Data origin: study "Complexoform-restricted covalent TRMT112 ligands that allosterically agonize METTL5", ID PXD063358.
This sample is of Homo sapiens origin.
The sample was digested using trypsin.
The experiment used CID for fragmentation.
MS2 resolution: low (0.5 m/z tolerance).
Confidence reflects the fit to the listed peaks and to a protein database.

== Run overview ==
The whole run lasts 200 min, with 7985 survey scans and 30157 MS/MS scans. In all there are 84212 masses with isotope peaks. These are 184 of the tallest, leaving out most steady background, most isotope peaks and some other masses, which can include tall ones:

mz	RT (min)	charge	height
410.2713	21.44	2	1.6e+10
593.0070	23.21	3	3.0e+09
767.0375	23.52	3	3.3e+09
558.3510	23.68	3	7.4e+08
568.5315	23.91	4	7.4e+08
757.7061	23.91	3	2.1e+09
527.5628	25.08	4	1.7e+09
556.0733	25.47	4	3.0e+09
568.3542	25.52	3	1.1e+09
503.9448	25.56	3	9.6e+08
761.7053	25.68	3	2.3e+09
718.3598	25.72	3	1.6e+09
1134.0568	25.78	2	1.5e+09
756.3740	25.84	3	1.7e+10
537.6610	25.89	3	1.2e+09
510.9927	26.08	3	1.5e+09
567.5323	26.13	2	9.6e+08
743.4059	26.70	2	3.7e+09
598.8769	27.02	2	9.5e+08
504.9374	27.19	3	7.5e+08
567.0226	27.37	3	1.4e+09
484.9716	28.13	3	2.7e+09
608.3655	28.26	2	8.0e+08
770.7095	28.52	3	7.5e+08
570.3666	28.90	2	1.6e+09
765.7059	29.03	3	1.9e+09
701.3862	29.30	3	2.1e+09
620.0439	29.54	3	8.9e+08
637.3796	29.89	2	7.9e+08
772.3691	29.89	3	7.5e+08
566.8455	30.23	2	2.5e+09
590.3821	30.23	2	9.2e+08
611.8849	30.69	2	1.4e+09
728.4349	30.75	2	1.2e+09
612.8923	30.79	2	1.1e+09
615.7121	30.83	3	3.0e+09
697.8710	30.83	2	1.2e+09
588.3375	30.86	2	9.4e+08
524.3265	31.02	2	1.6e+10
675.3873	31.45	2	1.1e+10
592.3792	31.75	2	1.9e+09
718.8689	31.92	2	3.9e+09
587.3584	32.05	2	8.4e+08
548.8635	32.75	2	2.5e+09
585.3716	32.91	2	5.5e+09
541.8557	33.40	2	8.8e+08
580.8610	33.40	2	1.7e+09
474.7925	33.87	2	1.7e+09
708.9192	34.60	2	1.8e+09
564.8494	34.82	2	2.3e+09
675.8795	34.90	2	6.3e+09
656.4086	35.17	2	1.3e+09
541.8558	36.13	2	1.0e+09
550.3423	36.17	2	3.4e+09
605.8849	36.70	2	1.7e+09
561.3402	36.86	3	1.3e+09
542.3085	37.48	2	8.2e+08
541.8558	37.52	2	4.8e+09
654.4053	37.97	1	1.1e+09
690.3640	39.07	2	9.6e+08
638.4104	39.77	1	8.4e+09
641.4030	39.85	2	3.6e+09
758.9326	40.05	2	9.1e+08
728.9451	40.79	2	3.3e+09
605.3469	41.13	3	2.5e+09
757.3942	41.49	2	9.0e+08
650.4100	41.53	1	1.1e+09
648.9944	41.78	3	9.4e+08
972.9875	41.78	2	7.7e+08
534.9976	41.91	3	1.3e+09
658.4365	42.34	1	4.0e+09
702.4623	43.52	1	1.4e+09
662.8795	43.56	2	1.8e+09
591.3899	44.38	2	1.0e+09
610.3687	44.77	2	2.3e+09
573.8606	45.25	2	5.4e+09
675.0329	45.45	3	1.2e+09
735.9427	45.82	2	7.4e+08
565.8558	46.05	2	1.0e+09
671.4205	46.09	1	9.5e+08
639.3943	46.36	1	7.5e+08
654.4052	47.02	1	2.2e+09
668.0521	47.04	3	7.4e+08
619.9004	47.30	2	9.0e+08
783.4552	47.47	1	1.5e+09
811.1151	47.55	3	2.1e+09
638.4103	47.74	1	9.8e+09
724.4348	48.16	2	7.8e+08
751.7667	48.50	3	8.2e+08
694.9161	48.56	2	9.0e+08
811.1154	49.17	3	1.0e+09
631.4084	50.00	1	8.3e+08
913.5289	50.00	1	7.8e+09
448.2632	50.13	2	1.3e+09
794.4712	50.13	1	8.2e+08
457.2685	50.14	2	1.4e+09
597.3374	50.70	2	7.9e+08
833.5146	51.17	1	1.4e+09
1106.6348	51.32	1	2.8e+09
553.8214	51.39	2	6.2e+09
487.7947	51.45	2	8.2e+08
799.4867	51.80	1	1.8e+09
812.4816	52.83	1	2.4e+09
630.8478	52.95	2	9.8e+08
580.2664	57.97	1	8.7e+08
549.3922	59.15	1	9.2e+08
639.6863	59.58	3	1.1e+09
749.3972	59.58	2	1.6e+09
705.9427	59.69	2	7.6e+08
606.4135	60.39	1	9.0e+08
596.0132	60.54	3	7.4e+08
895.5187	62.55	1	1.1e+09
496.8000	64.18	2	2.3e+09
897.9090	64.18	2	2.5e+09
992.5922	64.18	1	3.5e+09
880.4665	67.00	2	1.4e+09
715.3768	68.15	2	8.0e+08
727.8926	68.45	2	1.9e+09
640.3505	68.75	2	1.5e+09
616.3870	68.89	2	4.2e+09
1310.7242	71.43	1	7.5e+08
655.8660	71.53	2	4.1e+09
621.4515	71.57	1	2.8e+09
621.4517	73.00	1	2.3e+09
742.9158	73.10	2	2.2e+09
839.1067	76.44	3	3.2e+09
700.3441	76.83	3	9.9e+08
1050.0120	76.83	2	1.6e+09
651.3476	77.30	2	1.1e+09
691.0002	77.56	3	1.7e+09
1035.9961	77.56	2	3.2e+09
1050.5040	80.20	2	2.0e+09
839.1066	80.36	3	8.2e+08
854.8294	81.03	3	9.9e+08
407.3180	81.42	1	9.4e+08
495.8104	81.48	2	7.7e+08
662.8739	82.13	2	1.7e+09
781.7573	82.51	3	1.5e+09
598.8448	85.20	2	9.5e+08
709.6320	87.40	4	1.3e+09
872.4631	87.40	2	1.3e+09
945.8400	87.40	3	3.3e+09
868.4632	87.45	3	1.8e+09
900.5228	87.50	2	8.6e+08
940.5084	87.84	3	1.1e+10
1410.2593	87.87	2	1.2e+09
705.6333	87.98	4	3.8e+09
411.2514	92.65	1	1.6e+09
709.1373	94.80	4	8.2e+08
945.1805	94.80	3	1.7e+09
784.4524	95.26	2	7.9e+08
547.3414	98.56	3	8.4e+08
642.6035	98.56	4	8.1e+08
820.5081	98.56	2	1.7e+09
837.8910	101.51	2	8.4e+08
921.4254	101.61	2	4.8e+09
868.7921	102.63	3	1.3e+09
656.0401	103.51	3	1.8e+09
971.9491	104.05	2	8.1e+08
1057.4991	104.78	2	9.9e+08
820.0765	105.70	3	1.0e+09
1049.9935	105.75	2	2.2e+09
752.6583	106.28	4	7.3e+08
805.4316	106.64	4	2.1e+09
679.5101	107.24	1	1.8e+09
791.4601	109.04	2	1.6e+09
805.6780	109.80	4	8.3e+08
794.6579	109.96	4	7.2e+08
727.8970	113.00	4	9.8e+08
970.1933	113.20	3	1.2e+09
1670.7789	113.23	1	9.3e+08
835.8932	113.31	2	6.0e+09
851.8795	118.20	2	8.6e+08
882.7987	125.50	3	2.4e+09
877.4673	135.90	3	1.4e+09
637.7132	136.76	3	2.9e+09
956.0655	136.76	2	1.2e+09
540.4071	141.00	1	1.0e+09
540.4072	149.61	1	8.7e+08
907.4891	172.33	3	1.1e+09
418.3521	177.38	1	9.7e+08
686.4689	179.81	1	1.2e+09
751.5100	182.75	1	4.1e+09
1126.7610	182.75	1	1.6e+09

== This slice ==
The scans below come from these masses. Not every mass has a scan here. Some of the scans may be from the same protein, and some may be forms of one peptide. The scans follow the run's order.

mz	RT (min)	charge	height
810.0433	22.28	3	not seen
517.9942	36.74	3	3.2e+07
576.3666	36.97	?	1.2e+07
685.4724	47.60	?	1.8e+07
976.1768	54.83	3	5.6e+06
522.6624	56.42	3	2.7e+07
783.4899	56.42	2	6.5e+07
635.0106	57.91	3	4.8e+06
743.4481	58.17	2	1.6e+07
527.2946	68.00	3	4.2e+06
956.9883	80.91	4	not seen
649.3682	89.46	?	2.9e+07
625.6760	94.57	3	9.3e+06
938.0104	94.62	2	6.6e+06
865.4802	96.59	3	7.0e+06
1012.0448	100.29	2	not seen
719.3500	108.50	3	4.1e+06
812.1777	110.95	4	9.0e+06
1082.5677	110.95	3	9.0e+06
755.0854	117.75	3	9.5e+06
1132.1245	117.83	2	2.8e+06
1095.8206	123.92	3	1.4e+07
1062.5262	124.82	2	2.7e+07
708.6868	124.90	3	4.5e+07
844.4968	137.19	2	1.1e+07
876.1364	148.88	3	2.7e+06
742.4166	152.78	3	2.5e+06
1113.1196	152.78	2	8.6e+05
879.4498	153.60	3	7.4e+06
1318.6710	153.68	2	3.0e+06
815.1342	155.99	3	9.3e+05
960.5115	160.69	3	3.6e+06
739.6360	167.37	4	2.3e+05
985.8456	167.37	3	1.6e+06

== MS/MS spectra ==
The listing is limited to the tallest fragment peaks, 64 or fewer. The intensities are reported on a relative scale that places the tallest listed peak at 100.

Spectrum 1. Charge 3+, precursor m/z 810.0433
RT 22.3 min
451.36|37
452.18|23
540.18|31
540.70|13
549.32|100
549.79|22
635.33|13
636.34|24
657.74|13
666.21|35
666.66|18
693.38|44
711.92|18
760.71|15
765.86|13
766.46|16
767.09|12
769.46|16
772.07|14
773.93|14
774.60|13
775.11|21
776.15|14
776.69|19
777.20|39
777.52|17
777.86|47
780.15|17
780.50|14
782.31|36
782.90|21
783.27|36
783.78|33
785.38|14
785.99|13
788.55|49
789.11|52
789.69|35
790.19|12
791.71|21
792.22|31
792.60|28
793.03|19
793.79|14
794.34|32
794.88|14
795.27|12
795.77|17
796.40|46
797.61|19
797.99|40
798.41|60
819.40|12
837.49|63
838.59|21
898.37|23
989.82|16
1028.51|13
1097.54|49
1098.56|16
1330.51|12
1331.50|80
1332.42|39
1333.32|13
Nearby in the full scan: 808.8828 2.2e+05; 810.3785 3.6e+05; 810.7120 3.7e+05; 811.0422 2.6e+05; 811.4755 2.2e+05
Peak annotations: no ion series assigned
Rank 1: no reliable match

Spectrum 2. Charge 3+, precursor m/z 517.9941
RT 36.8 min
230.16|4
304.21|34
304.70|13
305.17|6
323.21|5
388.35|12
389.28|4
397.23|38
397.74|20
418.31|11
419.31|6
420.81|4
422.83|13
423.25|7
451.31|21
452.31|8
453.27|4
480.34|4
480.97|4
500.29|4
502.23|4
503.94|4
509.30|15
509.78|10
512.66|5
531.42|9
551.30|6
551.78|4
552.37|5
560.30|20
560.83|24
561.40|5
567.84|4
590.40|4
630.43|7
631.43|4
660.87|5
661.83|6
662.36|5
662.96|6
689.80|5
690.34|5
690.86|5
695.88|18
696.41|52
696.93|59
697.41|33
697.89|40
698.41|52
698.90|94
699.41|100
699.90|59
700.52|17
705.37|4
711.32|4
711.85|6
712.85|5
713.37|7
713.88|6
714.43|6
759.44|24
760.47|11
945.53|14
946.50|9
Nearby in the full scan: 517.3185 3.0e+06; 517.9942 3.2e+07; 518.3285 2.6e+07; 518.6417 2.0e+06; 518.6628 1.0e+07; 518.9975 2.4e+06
Peak annotations:
397.23	y4++
304.21	y2++
759.44	b4
451.31	y1
945.53	b6
388.35	y4-H2O++
418.31	b1
760.47	b4 13C
946.50	b6 13C
531.42	b2
452.31	y1 13C
630.43	b3
551.30	b7++
705.37	y3-NH3
590.40	y2-NH3
567.84	y7++
631.43	b3 13C
Rank 1: (tmtpro)-IIVEADRK(tmtpro) (confidence 98%)

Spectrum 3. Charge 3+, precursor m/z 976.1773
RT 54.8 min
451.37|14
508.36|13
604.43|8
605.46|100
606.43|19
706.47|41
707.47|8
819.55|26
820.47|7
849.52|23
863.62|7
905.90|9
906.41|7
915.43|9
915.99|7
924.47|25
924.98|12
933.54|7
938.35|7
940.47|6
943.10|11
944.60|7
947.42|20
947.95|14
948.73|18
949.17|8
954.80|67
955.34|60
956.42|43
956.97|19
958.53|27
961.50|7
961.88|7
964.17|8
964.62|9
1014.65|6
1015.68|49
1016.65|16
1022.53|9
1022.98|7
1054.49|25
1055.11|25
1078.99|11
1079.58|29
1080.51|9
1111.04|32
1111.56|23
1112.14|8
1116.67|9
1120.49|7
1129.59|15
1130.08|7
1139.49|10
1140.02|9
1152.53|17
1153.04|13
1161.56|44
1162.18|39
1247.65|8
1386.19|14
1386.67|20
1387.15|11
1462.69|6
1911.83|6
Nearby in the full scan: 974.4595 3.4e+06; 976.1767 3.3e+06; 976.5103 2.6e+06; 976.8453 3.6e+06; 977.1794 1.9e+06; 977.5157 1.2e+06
Peak annotations:
605.46	y3
1015.68	y7
1161.56	b19++
706.47	y4
1111.04	b18++
1079.58	b6
819.55	y5
1054.49	b17++
924.47	y16++
849.52	b4
947.42	b15-H2O++
606.43	y3 13C
1152.53	b19-H2O++
1016.65	y7 13C
451.37	y1
508.36	y2
1116.67	y8
1080.51	b6 13C
905.90	b14++
707.47	y4 13C
1247.65	b8
820.47	y5 13C
961.50	b5-NH3
1911.83	b15
1462.69	b10
Rank 1: (tmtpro)-SRWDETPASQM(ox)GGSTPVLTPGK(tmtpro) (confidence 99%)

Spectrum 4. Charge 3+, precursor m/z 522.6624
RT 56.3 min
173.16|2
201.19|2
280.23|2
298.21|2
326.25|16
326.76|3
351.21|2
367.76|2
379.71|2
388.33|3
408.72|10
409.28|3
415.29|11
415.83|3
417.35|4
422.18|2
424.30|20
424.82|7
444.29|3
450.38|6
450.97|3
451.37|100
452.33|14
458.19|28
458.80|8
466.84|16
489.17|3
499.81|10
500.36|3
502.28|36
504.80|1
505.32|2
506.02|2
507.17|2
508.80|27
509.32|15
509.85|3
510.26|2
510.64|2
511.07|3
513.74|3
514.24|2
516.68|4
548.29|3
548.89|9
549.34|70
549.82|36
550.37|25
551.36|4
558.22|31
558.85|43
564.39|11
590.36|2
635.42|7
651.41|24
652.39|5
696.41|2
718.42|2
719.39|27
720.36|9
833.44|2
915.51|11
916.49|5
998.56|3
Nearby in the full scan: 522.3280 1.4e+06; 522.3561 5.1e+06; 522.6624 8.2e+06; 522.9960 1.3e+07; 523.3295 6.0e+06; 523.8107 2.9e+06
Peak annotations:
451.37	y1
549.34	b8-H2O++
558.22	b8++
458.19	b6++
508.80	b7++
719.39	b4
550.37	y2
651.41	y3
424.30	y5++
326.25	y3++
452.33	y1 13C
415.29	y5-H2O++
915.51	b6
408.72	b5++
499.81	b7-H2O++
720.36	b4 13C
652.39	y3 13C
916.49	b6 13C
551.36	y2 13C
998.56	b7-H2O
590.36	b3
Rank 1: (tmtpro)-AITEPVTVK(tmtpro) (confidence 99%)

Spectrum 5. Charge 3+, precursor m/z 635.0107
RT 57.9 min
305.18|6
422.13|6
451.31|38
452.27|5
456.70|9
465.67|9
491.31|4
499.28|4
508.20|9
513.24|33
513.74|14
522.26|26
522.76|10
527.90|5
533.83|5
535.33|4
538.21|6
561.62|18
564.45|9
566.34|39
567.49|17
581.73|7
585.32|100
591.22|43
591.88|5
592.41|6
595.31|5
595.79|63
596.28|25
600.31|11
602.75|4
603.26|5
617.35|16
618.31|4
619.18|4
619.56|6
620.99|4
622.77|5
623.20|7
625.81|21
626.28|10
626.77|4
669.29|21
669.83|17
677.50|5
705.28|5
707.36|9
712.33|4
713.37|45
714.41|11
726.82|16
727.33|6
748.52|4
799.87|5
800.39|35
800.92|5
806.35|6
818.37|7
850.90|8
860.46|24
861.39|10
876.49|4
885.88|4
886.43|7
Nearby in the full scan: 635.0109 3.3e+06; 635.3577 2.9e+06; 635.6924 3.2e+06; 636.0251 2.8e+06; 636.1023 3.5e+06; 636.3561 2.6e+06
Peak annotations:
585.32	a4
595.79	b9++ or y7++
713.37	y3
566.34	y2
451.31	y1
513.24	b8-H2O++
860.46	y4
669.29	b10++
567.49	y2 13C
726.82	b11++
861.39	y4 13C
465.67	b7++
456.70	b7-H2O++
452.27	y1 13C
499.28	b2
Rank 1: (tmtpro)-HGGGTESLFFDK(tmtpro) (confidence 99%)

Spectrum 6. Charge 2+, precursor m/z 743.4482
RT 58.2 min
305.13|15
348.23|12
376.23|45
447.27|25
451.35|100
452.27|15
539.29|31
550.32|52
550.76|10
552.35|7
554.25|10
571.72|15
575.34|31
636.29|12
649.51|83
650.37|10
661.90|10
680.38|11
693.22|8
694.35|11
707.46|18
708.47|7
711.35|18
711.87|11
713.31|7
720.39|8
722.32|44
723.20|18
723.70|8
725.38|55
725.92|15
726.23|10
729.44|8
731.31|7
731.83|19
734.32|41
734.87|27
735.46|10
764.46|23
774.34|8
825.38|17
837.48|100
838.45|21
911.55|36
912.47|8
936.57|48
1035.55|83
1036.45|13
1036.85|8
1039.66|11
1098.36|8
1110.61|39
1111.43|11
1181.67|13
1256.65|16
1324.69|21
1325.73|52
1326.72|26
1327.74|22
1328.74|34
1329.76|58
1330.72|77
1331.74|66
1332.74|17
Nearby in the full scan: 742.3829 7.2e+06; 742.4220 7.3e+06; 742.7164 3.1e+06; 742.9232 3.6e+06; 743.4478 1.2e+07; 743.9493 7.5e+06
Peak annotations:
837.48	b5
451.35	y1
1035.55	b7
649.51	y3
550.32	y2
936.57	b6
376.23	b1
722.32	b4
734.32	precursor-H2O++
1110.61	y7
911.55	y5
575.34	b3
447.27	b2
764.46	y4
838.45	b5 13C
723.20	b4 13C
452.27	y1 13C
1036.45	b7 13C
348.23	a1
1111.43	y7 13C
1039.66	y6
650.37	y3 13C
912.47	y5 13C
Rank 1: (tmtpro)-AAQFDVVK(tmtpro) (confidence 99%)

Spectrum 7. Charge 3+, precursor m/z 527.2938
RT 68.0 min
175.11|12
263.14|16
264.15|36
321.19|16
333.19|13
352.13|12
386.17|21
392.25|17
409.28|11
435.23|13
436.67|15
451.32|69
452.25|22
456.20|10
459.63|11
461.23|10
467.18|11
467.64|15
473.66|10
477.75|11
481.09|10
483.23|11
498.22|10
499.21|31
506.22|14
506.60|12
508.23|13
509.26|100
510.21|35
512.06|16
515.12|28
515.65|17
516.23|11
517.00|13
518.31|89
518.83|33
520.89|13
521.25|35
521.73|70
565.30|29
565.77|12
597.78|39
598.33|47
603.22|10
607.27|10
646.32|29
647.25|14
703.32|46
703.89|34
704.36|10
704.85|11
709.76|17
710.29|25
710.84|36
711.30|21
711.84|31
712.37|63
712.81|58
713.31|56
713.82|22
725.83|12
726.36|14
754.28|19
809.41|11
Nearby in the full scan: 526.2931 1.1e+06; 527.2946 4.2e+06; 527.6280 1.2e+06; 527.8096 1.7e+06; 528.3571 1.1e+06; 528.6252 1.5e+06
Peak annotations:
598.33	b6++
703.32	b8++
521.25	precursor-H2O+++
646.32	y5 or b7++
386.17	y3
175.11	y1
809.41	y6
461.23	b1
Rank 1: (tmtpro)-RYFYLFPNR (confidence 90%)

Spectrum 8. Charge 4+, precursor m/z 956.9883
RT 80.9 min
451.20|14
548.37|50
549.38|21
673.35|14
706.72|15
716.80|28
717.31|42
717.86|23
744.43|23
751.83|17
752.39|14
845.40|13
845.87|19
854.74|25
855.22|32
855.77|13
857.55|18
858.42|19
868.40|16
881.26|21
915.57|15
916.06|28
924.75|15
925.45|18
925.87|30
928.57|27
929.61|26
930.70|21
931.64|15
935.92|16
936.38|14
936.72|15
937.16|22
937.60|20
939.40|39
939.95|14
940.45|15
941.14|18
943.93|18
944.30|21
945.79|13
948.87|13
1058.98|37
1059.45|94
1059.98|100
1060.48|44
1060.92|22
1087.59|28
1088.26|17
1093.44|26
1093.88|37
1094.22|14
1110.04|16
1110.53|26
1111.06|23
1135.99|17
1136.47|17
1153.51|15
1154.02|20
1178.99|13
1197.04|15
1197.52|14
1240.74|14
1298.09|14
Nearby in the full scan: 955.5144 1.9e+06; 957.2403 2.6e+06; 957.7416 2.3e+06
Peak annotations:
1059.45	y12++
548.37	y2
928.57	b7
854.74	b15++
744.43	b5
549.38	y2 13C
857.55	b6
451.20	y1
673.35	b4
Rank 1: (tmtpro)-LAALALASSENSSSTPEEC(cam)EEM(ox)SEK(tmtpro)PK(tmtpro) with an M+1 precursor (confidence 98%)

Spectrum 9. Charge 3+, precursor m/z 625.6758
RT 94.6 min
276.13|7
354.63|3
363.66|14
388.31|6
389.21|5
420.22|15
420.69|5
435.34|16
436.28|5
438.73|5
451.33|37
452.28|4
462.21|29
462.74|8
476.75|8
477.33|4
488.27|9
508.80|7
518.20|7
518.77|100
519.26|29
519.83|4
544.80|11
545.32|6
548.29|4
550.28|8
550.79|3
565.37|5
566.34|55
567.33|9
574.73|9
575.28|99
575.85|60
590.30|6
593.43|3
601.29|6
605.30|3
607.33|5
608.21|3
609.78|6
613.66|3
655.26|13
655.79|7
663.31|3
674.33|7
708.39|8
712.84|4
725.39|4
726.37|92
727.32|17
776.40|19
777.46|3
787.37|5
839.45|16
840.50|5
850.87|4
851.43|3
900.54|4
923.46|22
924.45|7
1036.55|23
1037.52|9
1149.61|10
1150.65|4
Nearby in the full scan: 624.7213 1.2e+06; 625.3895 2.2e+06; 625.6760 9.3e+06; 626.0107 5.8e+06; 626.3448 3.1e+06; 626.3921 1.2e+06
Peak annotations:
518.77	b7++
575.28	b8++
726.37	y3
566.34	y2
451.33	y1
462.21	b6++
1036.55	b7
923.46	b6
776.40	b5
727.32	y3 13C
839.45	y4
420.22	y4++
363.66	y3++
655.26	b9++
1149.61	b8
1037.52	b7 13C
567.33	y2 13C
708.39	y3-H2O
550.28	y6++
476.75	y5++
924.45	b6 13C
840.50	y4 13C
452.28	y1 13C
712.84	b10++
1150.65	b8 13C
548.29	y2-H2O
777.46	b5 13C
663.31	b4
Rank 1: (tmtpro)-GGDEIFLLC(cam)DK(tmtpro) (confidence 99%)

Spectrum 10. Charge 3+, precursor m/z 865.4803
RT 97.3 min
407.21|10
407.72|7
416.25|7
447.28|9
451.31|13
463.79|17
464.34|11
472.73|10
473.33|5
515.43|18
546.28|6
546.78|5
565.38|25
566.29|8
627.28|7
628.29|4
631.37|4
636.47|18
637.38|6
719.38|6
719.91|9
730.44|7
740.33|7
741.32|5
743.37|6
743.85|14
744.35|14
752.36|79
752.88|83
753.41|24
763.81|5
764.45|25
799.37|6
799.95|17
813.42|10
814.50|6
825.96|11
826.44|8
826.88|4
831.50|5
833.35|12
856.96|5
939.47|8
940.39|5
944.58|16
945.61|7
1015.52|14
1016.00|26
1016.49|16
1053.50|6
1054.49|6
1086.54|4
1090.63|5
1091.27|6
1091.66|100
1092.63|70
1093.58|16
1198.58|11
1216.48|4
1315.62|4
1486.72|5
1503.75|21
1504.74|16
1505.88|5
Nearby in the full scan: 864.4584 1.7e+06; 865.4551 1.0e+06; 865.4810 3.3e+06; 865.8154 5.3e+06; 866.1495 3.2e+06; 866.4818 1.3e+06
Peak annotations:
1091.66	b8
752.88	y11++
1092.63	b8 13C
1016.00	b17++
565.38	y2
764.45	y4
1503.75	y11
636.47	y3
944.58	b7
1504.74	y11 13C
451.31	y1
825.96	y12++
813.42	b6-H2O
447.28	b2
566.29	y2 13C
945.61	b7 13C
730.44	b5
743.37	y11-H2O++
814.50	b6-H2O 13C
637.38	y3 13C
831.50	b6
631.37	b4
Rank 1: (tmtpro)-AAPSVTLFPPSSEELQANK(tmtpro) (confidence 99%)

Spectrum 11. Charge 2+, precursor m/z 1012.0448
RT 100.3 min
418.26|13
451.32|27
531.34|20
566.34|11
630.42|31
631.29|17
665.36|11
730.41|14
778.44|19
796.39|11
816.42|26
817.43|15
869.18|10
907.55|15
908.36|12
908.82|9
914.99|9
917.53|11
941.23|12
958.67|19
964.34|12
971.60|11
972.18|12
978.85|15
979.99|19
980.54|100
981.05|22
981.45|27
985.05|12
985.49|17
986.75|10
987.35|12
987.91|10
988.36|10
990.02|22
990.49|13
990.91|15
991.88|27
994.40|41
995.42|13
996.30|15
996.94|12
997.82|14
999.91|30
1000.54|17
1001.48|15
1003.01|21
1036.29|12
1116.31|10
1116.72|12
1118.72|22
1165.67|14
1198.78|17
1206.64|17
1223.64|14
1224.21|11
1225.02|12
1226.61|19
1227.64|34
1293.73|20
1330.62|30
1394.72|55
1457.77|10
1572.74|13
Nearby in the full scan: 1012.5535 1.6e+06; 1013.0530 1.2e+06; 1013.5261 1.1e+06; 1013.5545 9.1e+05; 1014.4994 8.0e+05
Peak annotations:
451.32	y1
1003.01	precursor-H2O++
1293.73	y9
778.44	y11++
1206.64	y8
907.55	y5
730.41	b3
1572.74	b11
1116.72	b7
566.34	y2
1457.77	b10
Rank 1: (tmtpro)-YYVSPSDLLDDK(tmtpro) (confidence 90%)

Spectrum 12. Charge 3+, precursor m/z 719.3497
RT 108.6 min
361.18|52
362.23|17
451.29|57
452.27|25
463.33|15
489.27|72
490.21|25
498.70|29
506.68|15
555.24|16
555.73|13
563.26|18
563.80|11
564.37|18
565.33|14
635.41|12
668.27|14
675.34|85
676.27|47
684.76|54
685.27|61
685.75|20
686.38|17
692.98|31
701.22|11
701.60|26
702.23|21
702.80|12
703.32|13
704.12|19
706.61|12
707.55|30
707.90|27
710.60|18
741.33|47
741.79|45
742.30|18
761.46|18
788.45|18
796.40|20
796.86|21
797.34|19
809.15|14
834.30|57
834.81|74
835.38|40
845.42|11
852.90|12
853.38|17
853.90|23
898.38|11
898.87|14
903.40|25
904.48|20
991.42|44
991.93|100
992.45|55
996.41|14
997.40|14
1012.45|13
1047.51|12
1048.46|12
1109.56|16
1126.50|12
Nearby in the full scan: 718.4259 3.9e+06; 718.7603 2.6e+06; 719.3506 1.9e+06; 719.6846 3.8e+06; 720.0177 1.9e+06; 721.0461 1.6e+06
Peak annotations:
991.93	b13++
675.34	y4
834.81	b11++
489.27	y3
685.27	b9++
361.18	y2
676.27	y4 13C
741.33	b10++
903.40	y6
490.21	y3 13C
788.45	y5
563.26	b7++
362.23	y2 13C
1012.45	b6
898.38	b12++
Rank 1: (tmtpro)-M(diox)TDQEAIQDLWQWR (confidence 60%); else something else (confidence 40%)

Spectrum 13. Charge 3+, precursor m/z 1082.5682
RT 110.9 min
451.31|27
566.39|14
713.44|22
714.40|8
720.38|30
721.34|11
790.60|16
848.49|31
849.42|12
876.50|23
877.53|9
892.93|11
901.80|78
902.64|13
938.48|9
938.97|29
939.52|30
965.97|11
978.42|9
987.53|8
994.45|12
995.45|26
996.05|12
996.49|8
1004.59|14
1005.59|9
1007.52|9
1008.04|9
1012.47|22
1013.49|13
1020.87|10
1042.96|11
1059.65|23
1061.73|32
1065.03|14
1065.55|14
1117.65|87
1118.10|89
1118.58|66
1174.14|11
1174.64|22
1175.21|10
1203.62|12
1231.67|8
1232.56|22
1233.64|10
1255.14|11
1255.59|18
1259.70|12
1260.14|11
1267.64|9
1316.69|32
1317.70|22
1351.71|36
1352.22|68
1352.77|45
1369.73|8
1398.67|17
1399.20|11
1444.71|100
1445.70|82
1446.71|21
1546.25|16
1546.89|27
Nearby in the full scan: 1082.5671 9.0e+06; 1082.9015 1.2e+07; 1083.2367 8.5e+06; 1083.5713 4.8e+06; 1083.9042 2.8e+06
Peak annotations:
1444.71	y9
1118.10	y13++
1117.65	y6
1445.70	y9 13C
901.80	b14++ or y18+++
1352.22	y18++
451.31	y1
876.50	y4
1012.47	b10
713.44	y3
1232.56	y7
1174.64	y14++
1398.67	b22++
1065.03	b17++
566.39	y2
1004.59	y5
1013.49	b10 13C
1259.70	y16++
994.45	b10-H2O
996.05	y11++
1233.64	y7 13C
1020.87	y21+++
1005.59	y5 13C
877.53	y4 13C
1007.52	b16++
1267.64	b20++
1369.73	b13
1231.67	y15++
987.53	y5-NH3
714.40	y3 13C
Rank 1: SVNDQPSGNLPFLK(tmtpro)PDDIQYFDK(tmtpro) (confidence 99%)

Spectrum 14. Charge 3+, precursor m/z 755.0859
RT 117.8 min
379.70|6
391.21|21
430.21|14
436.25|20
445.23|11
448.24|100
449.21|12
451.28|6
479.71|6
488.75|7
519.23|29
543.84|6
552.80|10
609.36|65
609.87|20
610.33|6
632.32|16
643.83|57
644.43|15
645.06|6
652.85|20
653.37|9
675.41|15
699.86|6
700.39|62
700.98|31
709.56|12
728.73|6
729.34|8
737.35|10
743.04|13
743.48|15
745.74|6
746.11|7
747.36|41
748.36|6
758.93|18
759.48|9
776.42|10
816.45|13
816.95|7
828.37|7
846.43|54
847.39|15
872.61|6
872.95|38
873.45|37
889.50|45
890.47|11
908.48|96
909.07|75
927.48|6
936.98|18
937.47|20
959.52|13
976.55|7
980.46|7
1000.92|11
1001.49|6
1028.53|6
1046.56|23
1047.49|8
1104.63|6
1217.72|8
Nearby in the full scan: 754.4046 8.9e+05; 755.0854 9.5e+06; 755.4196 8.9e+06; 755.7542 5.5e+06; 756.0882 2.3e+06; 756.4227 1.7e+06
Peak annotations:
448.24	y4
908.48	b14++
609.36	b8++
700.39	b10-H2O++
846.43	y8
889.50	b5
747.36	y7
872.95	b13++
519.23	y5
1046.56	y10
391.21	y3
937.47	b15++
652.85	b9++
758.93	b11++
632.32	y6
644.43	y12++
675.41	b3
847.39	y8 13C
430.21	y4-H2O
816.45	b12++
959.52	y9
449.21	y4 13C
709.56	b10++
890.47	b5 13C
445.23	b5++
552.80	b7++
776.42	b4
1217.72	b8
729.34	y7-H2O
1047.49	y10 13C
976.55	b6
980.46	b16++
828.37	y8-H2O
1028.53	y10-H2O
1104.63	b7
748.36	y7 13C
Rank 1: (tmtpro)-EQITISQLSLVDLAGSER (confidence 99%)

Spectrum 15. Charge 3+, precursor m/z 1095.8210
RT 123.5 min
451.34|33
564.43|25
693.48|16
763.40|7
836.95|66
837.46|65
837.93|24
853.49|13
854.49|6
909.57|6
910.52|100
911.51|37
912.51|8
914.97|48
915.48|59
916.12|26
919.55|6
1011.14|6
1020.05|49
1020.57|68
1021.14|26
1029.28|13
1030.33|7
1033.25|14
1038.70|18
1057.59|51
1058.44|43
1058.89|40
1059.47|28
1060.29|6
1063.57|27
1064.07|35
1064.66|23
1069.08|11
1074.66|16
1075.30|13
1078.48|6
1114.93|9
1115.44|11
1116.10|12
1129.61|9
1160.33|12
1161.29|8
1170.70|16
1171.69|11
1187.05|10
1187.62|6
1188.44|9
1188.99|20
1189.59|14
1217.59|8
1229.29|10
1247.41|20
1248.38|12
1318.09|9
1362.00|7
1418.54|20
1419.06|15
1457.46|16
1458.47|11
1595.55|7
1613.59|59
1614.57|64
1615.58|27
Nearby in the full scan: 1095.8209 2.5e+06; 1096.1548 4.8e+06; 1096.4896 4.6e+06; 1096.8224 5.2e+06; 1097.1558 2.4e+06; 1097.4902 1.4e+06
Peak annotations:
910.52	y5
836.95	y11++
1614.57	b13 13C
1613.59	b13
915.48	y12++
1057.59	y6
1020.05	y14++
1058.89	b17++
911.51	y5 13C
1064.07	y15++
451.34	y1
564.43	y2
1247.41	b10
1418.54	b23++
1457.46	b12
693.48	y3
1170.70	y7
1029.28	b8
853.49	y4
1248.38	b10 13C
1160.33	b9
1171.69	y7 13C
1115.44	b18++
1458.47	b12 13C
1229.29	b10-H2O
1187.05	y17++
1188.44	b19++
1318.09	y19++
1161.29	b9 13C
1362.00	b22++
1030.33	b8 13C
1595.55	b13-H2O
854.49	y4 13C
1011.14	y14-H2O++
Rank 1: (ac)-MEDSM(ox)DM(ox)DMSPLRPQNYLFGC(cam)ELK(tmtpro) (confidence 55%); else (ac)-M(ox)EDSM(ox)DMDMSPLRPQNYLFGC(cam)ELK(tmtpro) (confidence 20%); else (ac)-M(ox)EDSMDM(ox)DMSPLRPQNYLFGC(cam)ELK(tmtpro) (confidence 15%)
The site of the modification is ambiguous.

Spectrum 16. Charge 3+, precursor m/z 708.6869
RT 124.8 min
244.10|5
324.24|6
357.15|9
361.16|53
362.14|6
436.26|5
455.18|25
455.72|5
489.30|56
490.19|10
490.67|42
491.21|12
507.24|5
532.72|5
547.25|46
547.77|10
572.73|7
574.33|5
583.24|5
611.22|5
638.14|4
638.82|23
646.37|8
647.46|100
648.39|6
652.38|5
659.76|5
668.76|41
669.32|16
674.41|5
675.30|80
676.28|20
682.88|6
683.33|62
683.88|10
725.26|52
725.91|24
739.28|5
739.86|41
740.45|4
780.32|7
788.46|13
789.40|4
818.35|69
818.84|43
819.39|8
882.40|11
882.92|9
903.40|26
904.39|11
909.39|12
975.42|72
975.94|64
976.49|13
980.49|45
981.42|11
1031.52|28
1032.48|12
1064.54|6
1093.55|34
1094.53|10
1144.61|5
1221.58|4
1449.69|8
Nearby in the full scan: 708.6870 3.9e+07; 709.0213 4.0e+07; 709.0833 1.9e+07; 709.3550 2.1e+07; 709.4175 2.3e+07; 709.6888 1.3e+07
Peak annotations:
675.30	y4
975.42	b13++
818.35	b11++
489.30	y3
361.16	y2
725.26	b10++
547.25	b7++
980.49	b6
668.76	b9++
1093.55	b7
1031.52	y7
903.40	y6
455.18	b5++
676.28	y4 13C
788.46	y5
1032.48	y7 13C
909.39	b5
882.40	b12++
904.39	y6 13C
981.42	b6 13C
1094.53	b7 13C
490.19	y3 13C
1449.69	b10
780.32	b4
572.73	y8++
362.14	y2 13C
652.38	b3
611.22	b8++
507.24	y7-H2O++
436.26	b1
659.76	b9-H2O++
1144.61	y8
789.40	y5 13C
1221.58	b8
Rank 1: (tmtpro)-MTDQEAIQDLWQWR (confidence 99%)

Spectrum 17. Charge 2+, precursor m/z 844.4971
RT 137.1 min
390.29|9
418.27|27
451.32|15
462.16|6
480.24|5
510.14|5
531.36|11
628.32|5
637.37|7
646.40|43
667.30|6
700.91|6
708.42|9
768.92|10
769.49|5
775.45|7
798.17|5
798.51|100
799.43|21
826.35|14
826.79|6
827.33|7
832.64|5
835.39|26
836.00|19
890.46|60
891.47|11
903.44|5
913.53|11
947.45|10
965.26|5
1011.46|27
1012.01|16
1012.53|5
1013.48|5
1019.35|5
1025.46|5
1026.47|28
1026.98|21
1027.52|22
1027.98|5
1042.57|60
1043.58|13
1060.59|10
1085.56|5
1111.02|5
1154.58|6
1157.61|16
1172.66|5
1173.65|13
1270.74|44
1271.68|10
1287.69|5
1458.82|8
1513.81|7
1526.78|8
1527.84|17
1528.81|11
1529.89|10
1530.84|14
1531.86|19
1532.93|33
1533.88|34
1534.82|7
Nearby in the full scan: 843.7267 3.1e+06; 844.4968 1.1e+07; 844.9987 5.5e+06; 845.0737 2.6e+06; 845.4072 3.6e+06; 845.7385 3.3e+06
Peak annotations:
798.51	y7
890.46	b5
1042.57	y9
1270.74	y11
646.40	b3
418.27	b1
835.39	precursor-H2O++
799.43	y7 13C
1157.61	y10
1173.65	b8
1043.58	y9 13C
913.53	y8
531.36	b2
891.47	b5 13C
1271.68	y11 13C
1060.59	b7
947.45	b6
390.29	a1
1513.81	b11
775.45	b4
1287.69	b9
1025.46	y9-NH3
Rank 1: (tmtpro)-IIDEDGLLNLIR (confidence 99%)

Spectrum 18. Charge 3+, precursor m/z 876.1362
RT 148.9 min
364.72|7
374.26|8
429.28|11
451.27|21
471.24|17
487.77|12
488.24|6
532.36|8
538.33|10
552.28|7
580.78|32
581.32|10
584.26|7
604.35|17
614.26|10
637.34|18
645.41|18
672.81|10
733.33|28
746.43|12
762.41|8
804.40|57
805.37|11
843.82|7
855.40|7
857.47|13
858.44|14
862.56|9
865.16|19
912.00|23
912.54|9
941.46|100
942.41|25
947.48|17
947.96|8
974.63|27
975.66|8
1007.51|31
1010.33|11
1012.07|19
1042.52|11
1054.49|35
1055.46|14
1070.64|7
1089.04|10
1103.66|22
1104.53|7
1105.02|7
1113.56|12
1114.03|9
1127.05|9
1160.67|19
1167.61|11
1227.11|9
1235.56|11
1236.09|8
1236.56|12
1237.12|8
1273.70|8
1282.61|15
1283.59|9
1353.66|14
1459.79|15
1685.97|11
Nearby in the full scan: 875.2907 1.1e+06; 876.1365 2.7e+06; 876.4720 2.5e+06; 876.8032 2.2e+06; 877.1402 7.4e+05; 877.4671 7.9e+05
Peak annotations:
941.46	y8
804.40	y7
1054.49	y9
580.78	b8++
733.33	y6
974.63	b6
942.41	y8 13C
912.00	b14++
1103.66	b7
1012.07	b16++
1160.67	b8
637.34	b9++
645.41	b3
471.24	y8++
604.35	y5
947.48	b15++
1282.61	y11
1459.79	b11
858.44	b5-NH3
1055.46	y9 13C
1353.66	y12
857.47	b5-H2O
746.43	b4
805.37	y7 13C
1167.61	y10
1685.97	b13
672.81	b10++
1283.59	y11 13C
1127.05	b18++
1227.11	b20++
532.36	b2
1273.70	b9
975.66	b6 13C
762.41	y14++
374.26	y3
584.26	y10++
1104.53	b7 13C
1105.02	y20++
843.82	b13++
Rank 1: (tmtpro)-LNLTEVEGLADLIHAETEAQR (confidence 99%)

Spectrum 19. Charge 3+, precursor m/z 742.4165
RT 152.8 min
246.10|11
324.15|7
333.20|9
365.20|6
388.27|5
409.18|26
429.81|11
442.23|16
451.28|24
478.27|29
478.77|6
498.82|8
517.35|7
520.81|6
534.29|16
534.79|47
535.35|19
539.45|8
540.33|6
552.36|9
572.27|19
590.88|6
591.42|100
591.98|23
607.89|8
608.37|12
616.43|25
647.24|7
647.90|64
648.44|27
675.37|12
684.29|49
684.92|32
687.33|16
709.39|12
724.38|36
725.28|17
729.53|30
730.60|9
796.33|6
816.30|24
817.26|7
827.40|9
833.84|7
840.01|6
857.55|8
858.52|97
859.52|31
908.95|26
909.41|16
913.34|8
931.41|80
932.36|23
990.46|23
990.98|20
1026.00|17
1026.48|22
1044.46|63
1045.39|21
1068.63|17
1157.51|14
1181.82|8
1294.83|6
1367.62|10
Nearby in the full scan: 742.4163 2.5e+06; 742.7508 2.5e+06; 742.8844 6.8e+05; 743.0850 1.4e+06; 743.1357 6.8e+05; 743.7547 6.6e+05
Peak annotations:
591.42	b8++
858.52	b5
931.41	y7
647.90	b9++
1044.46	y8
684.29	y11++
859.52	b5 13C
729.53	b4
478.27	b6++
409.18	y3
908.95	b13++
616.43	b3
816.30	y6
932.36	y7 13C
990.46	b14++
1045.39	y8 13C
572.27	y4
1026.00	b15++
1068.63	b7
687.33	y5
1157.51	y9
675.37	y11-H2O++
246.10	y2
429.81	b5++
1367.62	y11
827.40	b12++
730.60	b4 13C
913.34	y7-H2O
1181.82	b8
517.35	b2
817.26	y6 13C
796.33	y13-H2O++
1294.83	b9
Rank 1: (tmtpro)-LVVIEPLLIDEDYYAR (confidence 99%)

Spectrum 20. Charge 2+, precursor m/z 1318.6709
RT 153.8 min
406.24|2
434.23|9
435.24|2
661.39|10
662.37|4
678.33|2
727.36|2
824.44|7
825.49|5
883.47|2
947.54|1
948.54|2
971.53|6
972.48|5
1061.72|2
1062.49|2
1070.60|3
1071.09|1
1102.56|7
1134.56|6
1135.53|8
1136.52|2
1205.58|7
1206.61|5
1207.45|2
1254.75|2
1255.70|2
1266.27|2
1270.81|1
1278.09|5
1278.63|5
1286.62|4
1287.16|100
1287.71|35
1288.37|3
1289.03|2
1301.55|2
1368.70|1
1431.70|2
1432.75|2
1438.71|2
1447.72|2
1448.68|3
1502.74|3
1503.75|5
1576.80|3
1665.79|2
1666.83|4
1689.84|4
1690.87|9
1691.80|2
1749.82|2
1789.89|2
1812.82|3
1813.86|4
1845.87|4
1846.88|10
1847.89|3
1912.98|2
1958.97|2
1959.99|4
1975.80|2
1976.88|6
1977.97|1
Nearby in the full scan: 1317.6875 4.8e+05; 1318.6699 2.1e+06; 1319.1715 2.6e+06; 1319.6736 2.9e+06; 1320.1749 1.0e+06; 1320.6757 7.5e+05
Peak annotations:
661.39	y5
434.23	b1
824.44	y6
1205.58	y9
1134.56	y8
971.53	y7
1206.61	y9 13C
1845.87	y15
1689.84	y13
662.37	y5 13C
1502.74	b11
1812.82	b13
435.24	y3
1665.79	b12
1061.72	b7
678.33	b3
406.24	a1
1431.70	b10
947.54	b6
Rank 1: (tmtpro)-EPM(ox)IGVNQELAYFYPELFR (confidence 99%)

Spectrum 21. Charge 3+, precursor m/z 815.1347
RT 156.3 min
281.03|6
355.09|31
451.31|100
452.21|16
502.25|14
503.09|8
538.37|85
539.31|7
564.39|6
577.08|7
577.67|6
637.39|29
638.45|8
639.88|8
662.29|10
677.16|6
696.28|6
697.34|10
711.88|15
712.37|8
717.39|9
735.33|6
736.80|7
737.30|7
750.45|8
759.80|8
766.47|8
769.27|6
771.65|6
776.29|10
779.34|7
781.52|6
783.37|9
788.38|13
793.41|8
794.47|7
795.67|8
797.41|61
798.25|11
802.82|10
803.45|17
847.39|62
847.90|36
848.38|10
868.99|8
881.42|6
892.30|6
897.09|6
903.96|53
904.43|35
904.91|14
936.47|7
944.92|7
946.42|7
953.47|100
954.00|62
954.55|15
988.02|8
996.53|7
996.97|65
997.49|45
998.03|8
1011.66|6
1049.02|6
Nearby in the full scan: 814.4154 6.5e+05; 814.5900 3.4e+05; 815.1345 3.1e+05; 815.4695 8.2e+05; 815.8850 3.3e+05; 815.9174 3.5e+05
Peak annotations:
451.31	y1
953.47	b15++
538.37	y2
996.97	b16++
847.39	b13++
903.96	b14++
637.39	y3
452.21	y1 13C
711.88	b10++
662.29	b9++
776.29	b11++
783.37	b4
750.45	y4
638.45	y3 13C
539.31	y2 13C
Rank 1: (tmtpro)-YDSLLEQGLVEAALVSK(tmtpro) (confidence 90%)

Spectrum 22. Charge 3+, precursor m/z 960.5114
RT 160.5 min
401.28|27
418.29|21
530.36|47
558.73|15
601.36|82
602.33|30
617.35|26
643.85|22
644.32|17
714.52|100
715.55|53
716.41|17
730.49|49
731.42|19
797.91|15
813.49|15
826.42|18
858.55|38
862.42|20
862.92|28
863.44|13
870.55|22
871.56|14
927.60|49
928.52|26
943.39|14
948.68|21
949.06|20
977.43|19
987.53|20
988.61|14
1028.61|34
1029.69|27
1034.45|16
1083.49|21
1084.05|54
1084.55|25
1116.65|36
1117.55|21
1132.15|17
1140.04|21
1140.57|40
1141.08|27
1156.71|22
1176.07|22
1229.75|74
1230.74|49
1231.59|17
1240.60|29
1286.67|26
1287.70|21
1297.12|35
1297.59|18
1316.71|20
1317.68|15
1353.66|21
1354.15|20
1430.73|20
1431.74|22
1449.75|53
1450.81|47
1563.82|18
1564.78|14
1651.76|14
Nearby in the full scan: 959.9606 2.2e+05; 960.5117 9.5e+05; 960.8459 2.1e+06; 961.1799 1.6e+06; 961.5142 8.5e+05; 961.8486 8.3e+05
Peak annotations:
714.52	y6
601.36	y5
1229.75	b9
1449.75	b11
715.55	y6 13C
927.60	y9
730.49	b5
1230.74	b9 13C
1450.81	b11 13C
530.36	y4
1140.57	b19++
858.55	b6
1116.65	b8
1297.12	b22++
1028.61	y10
602.33	y5 13C
1240.60	b21++
862.92	b13++
1029.69	y10 13C
401.28	y3
617.35	b4
1286.67	b10
928.52	y9 13C
1156.71	y11
1431.74	b11-H2O
870.55	y8
1176.07	b20++
418.29	b1
1083.49	b18++
1117.55	b8 13C
1287.70	b10 13C
1316.71	y12
1430.73	y13
987.53	b7
731.42	b5 13C
1563.82	b12
1132.15	y20++
1317.68	y12 13C
813.49	y7
1564.78	b12 13C
871.56	y8 13C
988.61	b7 13C
Rank 1: (tmtpro)-IGAAIQEELGYNC(cam)QTGGVIAEILR (confidence 99%)

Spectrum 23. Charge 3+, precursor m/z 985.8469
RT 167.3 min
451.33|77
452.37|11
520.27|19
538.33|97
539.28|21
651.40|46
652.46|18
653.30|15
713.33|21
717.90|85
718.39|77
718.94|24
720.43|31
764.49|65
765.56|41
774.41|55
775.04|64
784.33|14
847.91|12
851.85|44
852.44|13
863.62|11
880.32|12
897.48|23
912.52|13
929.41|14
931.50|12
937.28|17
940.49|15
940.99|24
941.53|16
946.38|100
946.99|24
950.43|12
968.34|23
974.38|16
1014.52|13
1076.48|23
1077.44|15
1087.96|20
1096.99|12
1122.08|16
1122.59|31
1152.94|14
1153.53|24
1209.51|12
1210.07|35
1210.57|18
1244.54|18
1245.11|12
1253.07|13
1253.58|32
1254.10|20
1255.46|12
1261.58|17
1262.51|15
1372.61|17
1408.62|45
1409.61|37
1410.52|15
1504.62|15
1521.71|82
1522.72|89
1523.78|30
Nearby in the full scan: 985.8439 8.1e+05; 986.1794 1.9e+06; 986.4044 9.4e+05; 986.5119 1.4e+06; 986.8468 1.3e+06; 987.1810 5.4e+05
Peak annotations:
538.33	y2
1522.72	b13 13C
717.90	y11++
1521.71	b13
451.33	y1
764.49	y4
774.41	y12++
651.40	y3
1408.62	b12
765.56	y4 13C
1409.61	b12 13C
1210.07	b22++
1253.58	b23++
1122.59	y18++
1153.53	b21++
940.99	y15++
1076.48	b9
539.28	y2 13C
713.33	b6
652.46	y3 13C
1261.58	b11
1077.44	b9 13C
1262.51	b11 13C
929.41	b8
1014.52	y16++
931.50	y15-H2O++
847.91	y13++
1096.99	b20++
452.37	y1 13C
863.62	y5
Rank 1: NQEDLLSEFGQFLPDANSSVLLSK(tmtpro) (confidence 99%)

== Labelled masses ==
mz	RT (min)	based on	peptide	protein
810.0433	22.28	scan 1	not assigned	-
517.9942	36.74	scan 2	(tmtpro)-IIVEADRK(tmtpro)	POLR3B
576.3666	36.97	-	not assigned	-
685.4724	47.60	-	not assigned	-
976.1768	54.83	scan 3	(tmtpro)-SRWDETPASQM(ox)GGSTPVLTPGK(tmtpro)	SF3B1
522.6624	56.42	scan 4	(tmtpro)-AITEPVTVK(tmtpro)	REL
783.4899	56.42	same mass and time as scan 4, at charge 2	(tmtpro)-AITEPVTVK(tmtpro)	REL
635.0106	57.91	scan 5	(tmtpro)-HGGGTESLFFDK(tmtpro)	SIN3A
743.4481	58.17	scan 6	(tmtpro)-AAQFDVVK(tmtpro)	POLR3B
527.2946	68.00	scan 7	(tmtpro)-RYFYLFPNR	GRK2 (or a close relative)
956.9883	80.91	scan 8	(tmtpro)-LAALALASSENSSSTPEEC(cam)EEM(ox)SEK(tmtpro)PK(tmtpro) with an M+1 precursor	NOP56
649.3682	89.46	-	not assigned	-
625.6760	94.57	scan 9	(tmtpro)-GGDEIFLLC(cam)DK(tmtpro)	REL (or a close relative)
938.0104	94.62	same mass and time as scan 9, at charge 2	(tmtpro)-GGDEIFLLC(cam)DK(tmtpro)	REL (or a close relative)
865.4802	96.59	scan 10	(tmtpro)-AAPSVTLFPPSSEELQANK(tmtpro)	IGLC2 (or a close relative)
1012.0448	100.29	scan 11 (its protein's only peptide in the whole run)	(tmtpro)-YYVSPSDLLDDK(tmtpro)	MED1 (rests on one peptide)
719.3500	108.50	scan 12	(tmtpro)-M(diox)TDQEAIQDLWQWR (uncertain)	NPM1, if the peptide is right
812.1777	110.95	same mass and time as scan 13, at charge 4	SVNDQPSGNLPFLK(tmtpro)PDDIQYFDK(tmtpro)	SF3B1
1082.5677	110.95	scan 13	SVNDQPSGNLPFLK(tmtpro)PDDIQYFDK(tmtpro)	SF3B1
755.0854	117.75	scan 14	(tmtpro)-EQITISQLSLVDLAGSER	KIF23
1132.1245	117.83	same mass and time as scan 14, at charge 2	(tmtpro)-EQITISQLSLVDLAGSER	KIF23
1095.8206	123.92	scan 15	(ac)-MEDSM(ox)DM(ox)DMSPLRPQNYLFGC(cam)ELK(tmtpro) (site uncertain)	NPM1
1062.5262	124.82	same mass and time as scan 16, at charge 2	(tmtpro)-MTDQEAIQDLWQWR	NPM1
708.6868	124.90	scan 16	(tmtpro)-MTDQEAIQDLWQWR	NPM1
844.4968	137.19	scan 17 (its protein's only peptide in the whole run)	(tmtpro)-IIDEDGLLNLIR	RFC1 (rests on one peptide)
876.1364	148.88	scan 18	(tmtpro)-LNLTEVEGLADLIHAETEAQR	GTPBP3
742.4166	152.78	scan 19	(tmtpro)-LVVIEPLLIDEDYYAR	SF3B1
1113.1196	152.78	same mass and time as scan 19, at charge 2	(tmtpro)-LVVIEPLLIDEDYYAR	SF3B1
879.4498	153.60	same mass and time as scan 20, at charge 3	(tmtpro)-EPM(ox)IGVNQELAYFYPELFR	CSN1S1 of Bos taurus, a contaminant
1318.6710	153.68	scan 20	(tmtpro)-EPM(ox)IGVNQELAYFYPELFR	CSN1S1 of Bos taurus, a contaminant
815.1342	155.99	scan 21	(tmtpro)-YDSLLEQGLVEAALVSK(tmtpro)	NSD2
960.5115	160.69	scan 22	(tmtpro)-IGAAIQEELGYNC(cam)QTGGVIAEILR	NOP56
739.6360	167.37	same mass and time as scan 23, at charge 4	NQEDLLSEFGQFLPDANSSVLLSK(tmtpro)	SIN3A
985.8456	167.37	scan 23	NQEDLLSEFGQFLPDANSSVLLSK(tmtpro)	SIN3A

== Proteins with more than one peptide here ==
- Scans 2 and 6: 2 peptides of DNA-directed RNA polymerase III subunit RPC2 (POLR3B, Q9NW08). These scans cover residues 189-196 and 397-404 of its 1133 residues.
- Scans 3, 13 and 19: 3 peptides of Splicing factor 3B subunit 1 (SF3B1, O75533). These scans cover residues 336-357, 455-477 and 575-590 of its 1304 residues.
- Scans 4 and 9: 2 peptides of Proto-oncogene c-Rel (REL, Q04864). These scans cover residues 200-210 and 252-260 of its 619 residues. 1 of the peptides could also come from a close relative.
- Scans 5 and 23: 2 peptides of Paired amphipathic helix protein Sin3a (SIN3A, Q96ST3). These scans cover residues 368-391 and 458-469 of its 1273 residues.
- Scans 8 and 22: 2 peptides of Nucleolar protein 56 (NOP56, O00567). These scans cover residues 100-123 and 454-480 of its 594 residues.
- Scans 15 and 16: 2 peptides of Nucleophosmin (NPM1, P06748). These scans cover residues 1-24 and 278-291 of its 294 residues. Scan 12 may belong here too.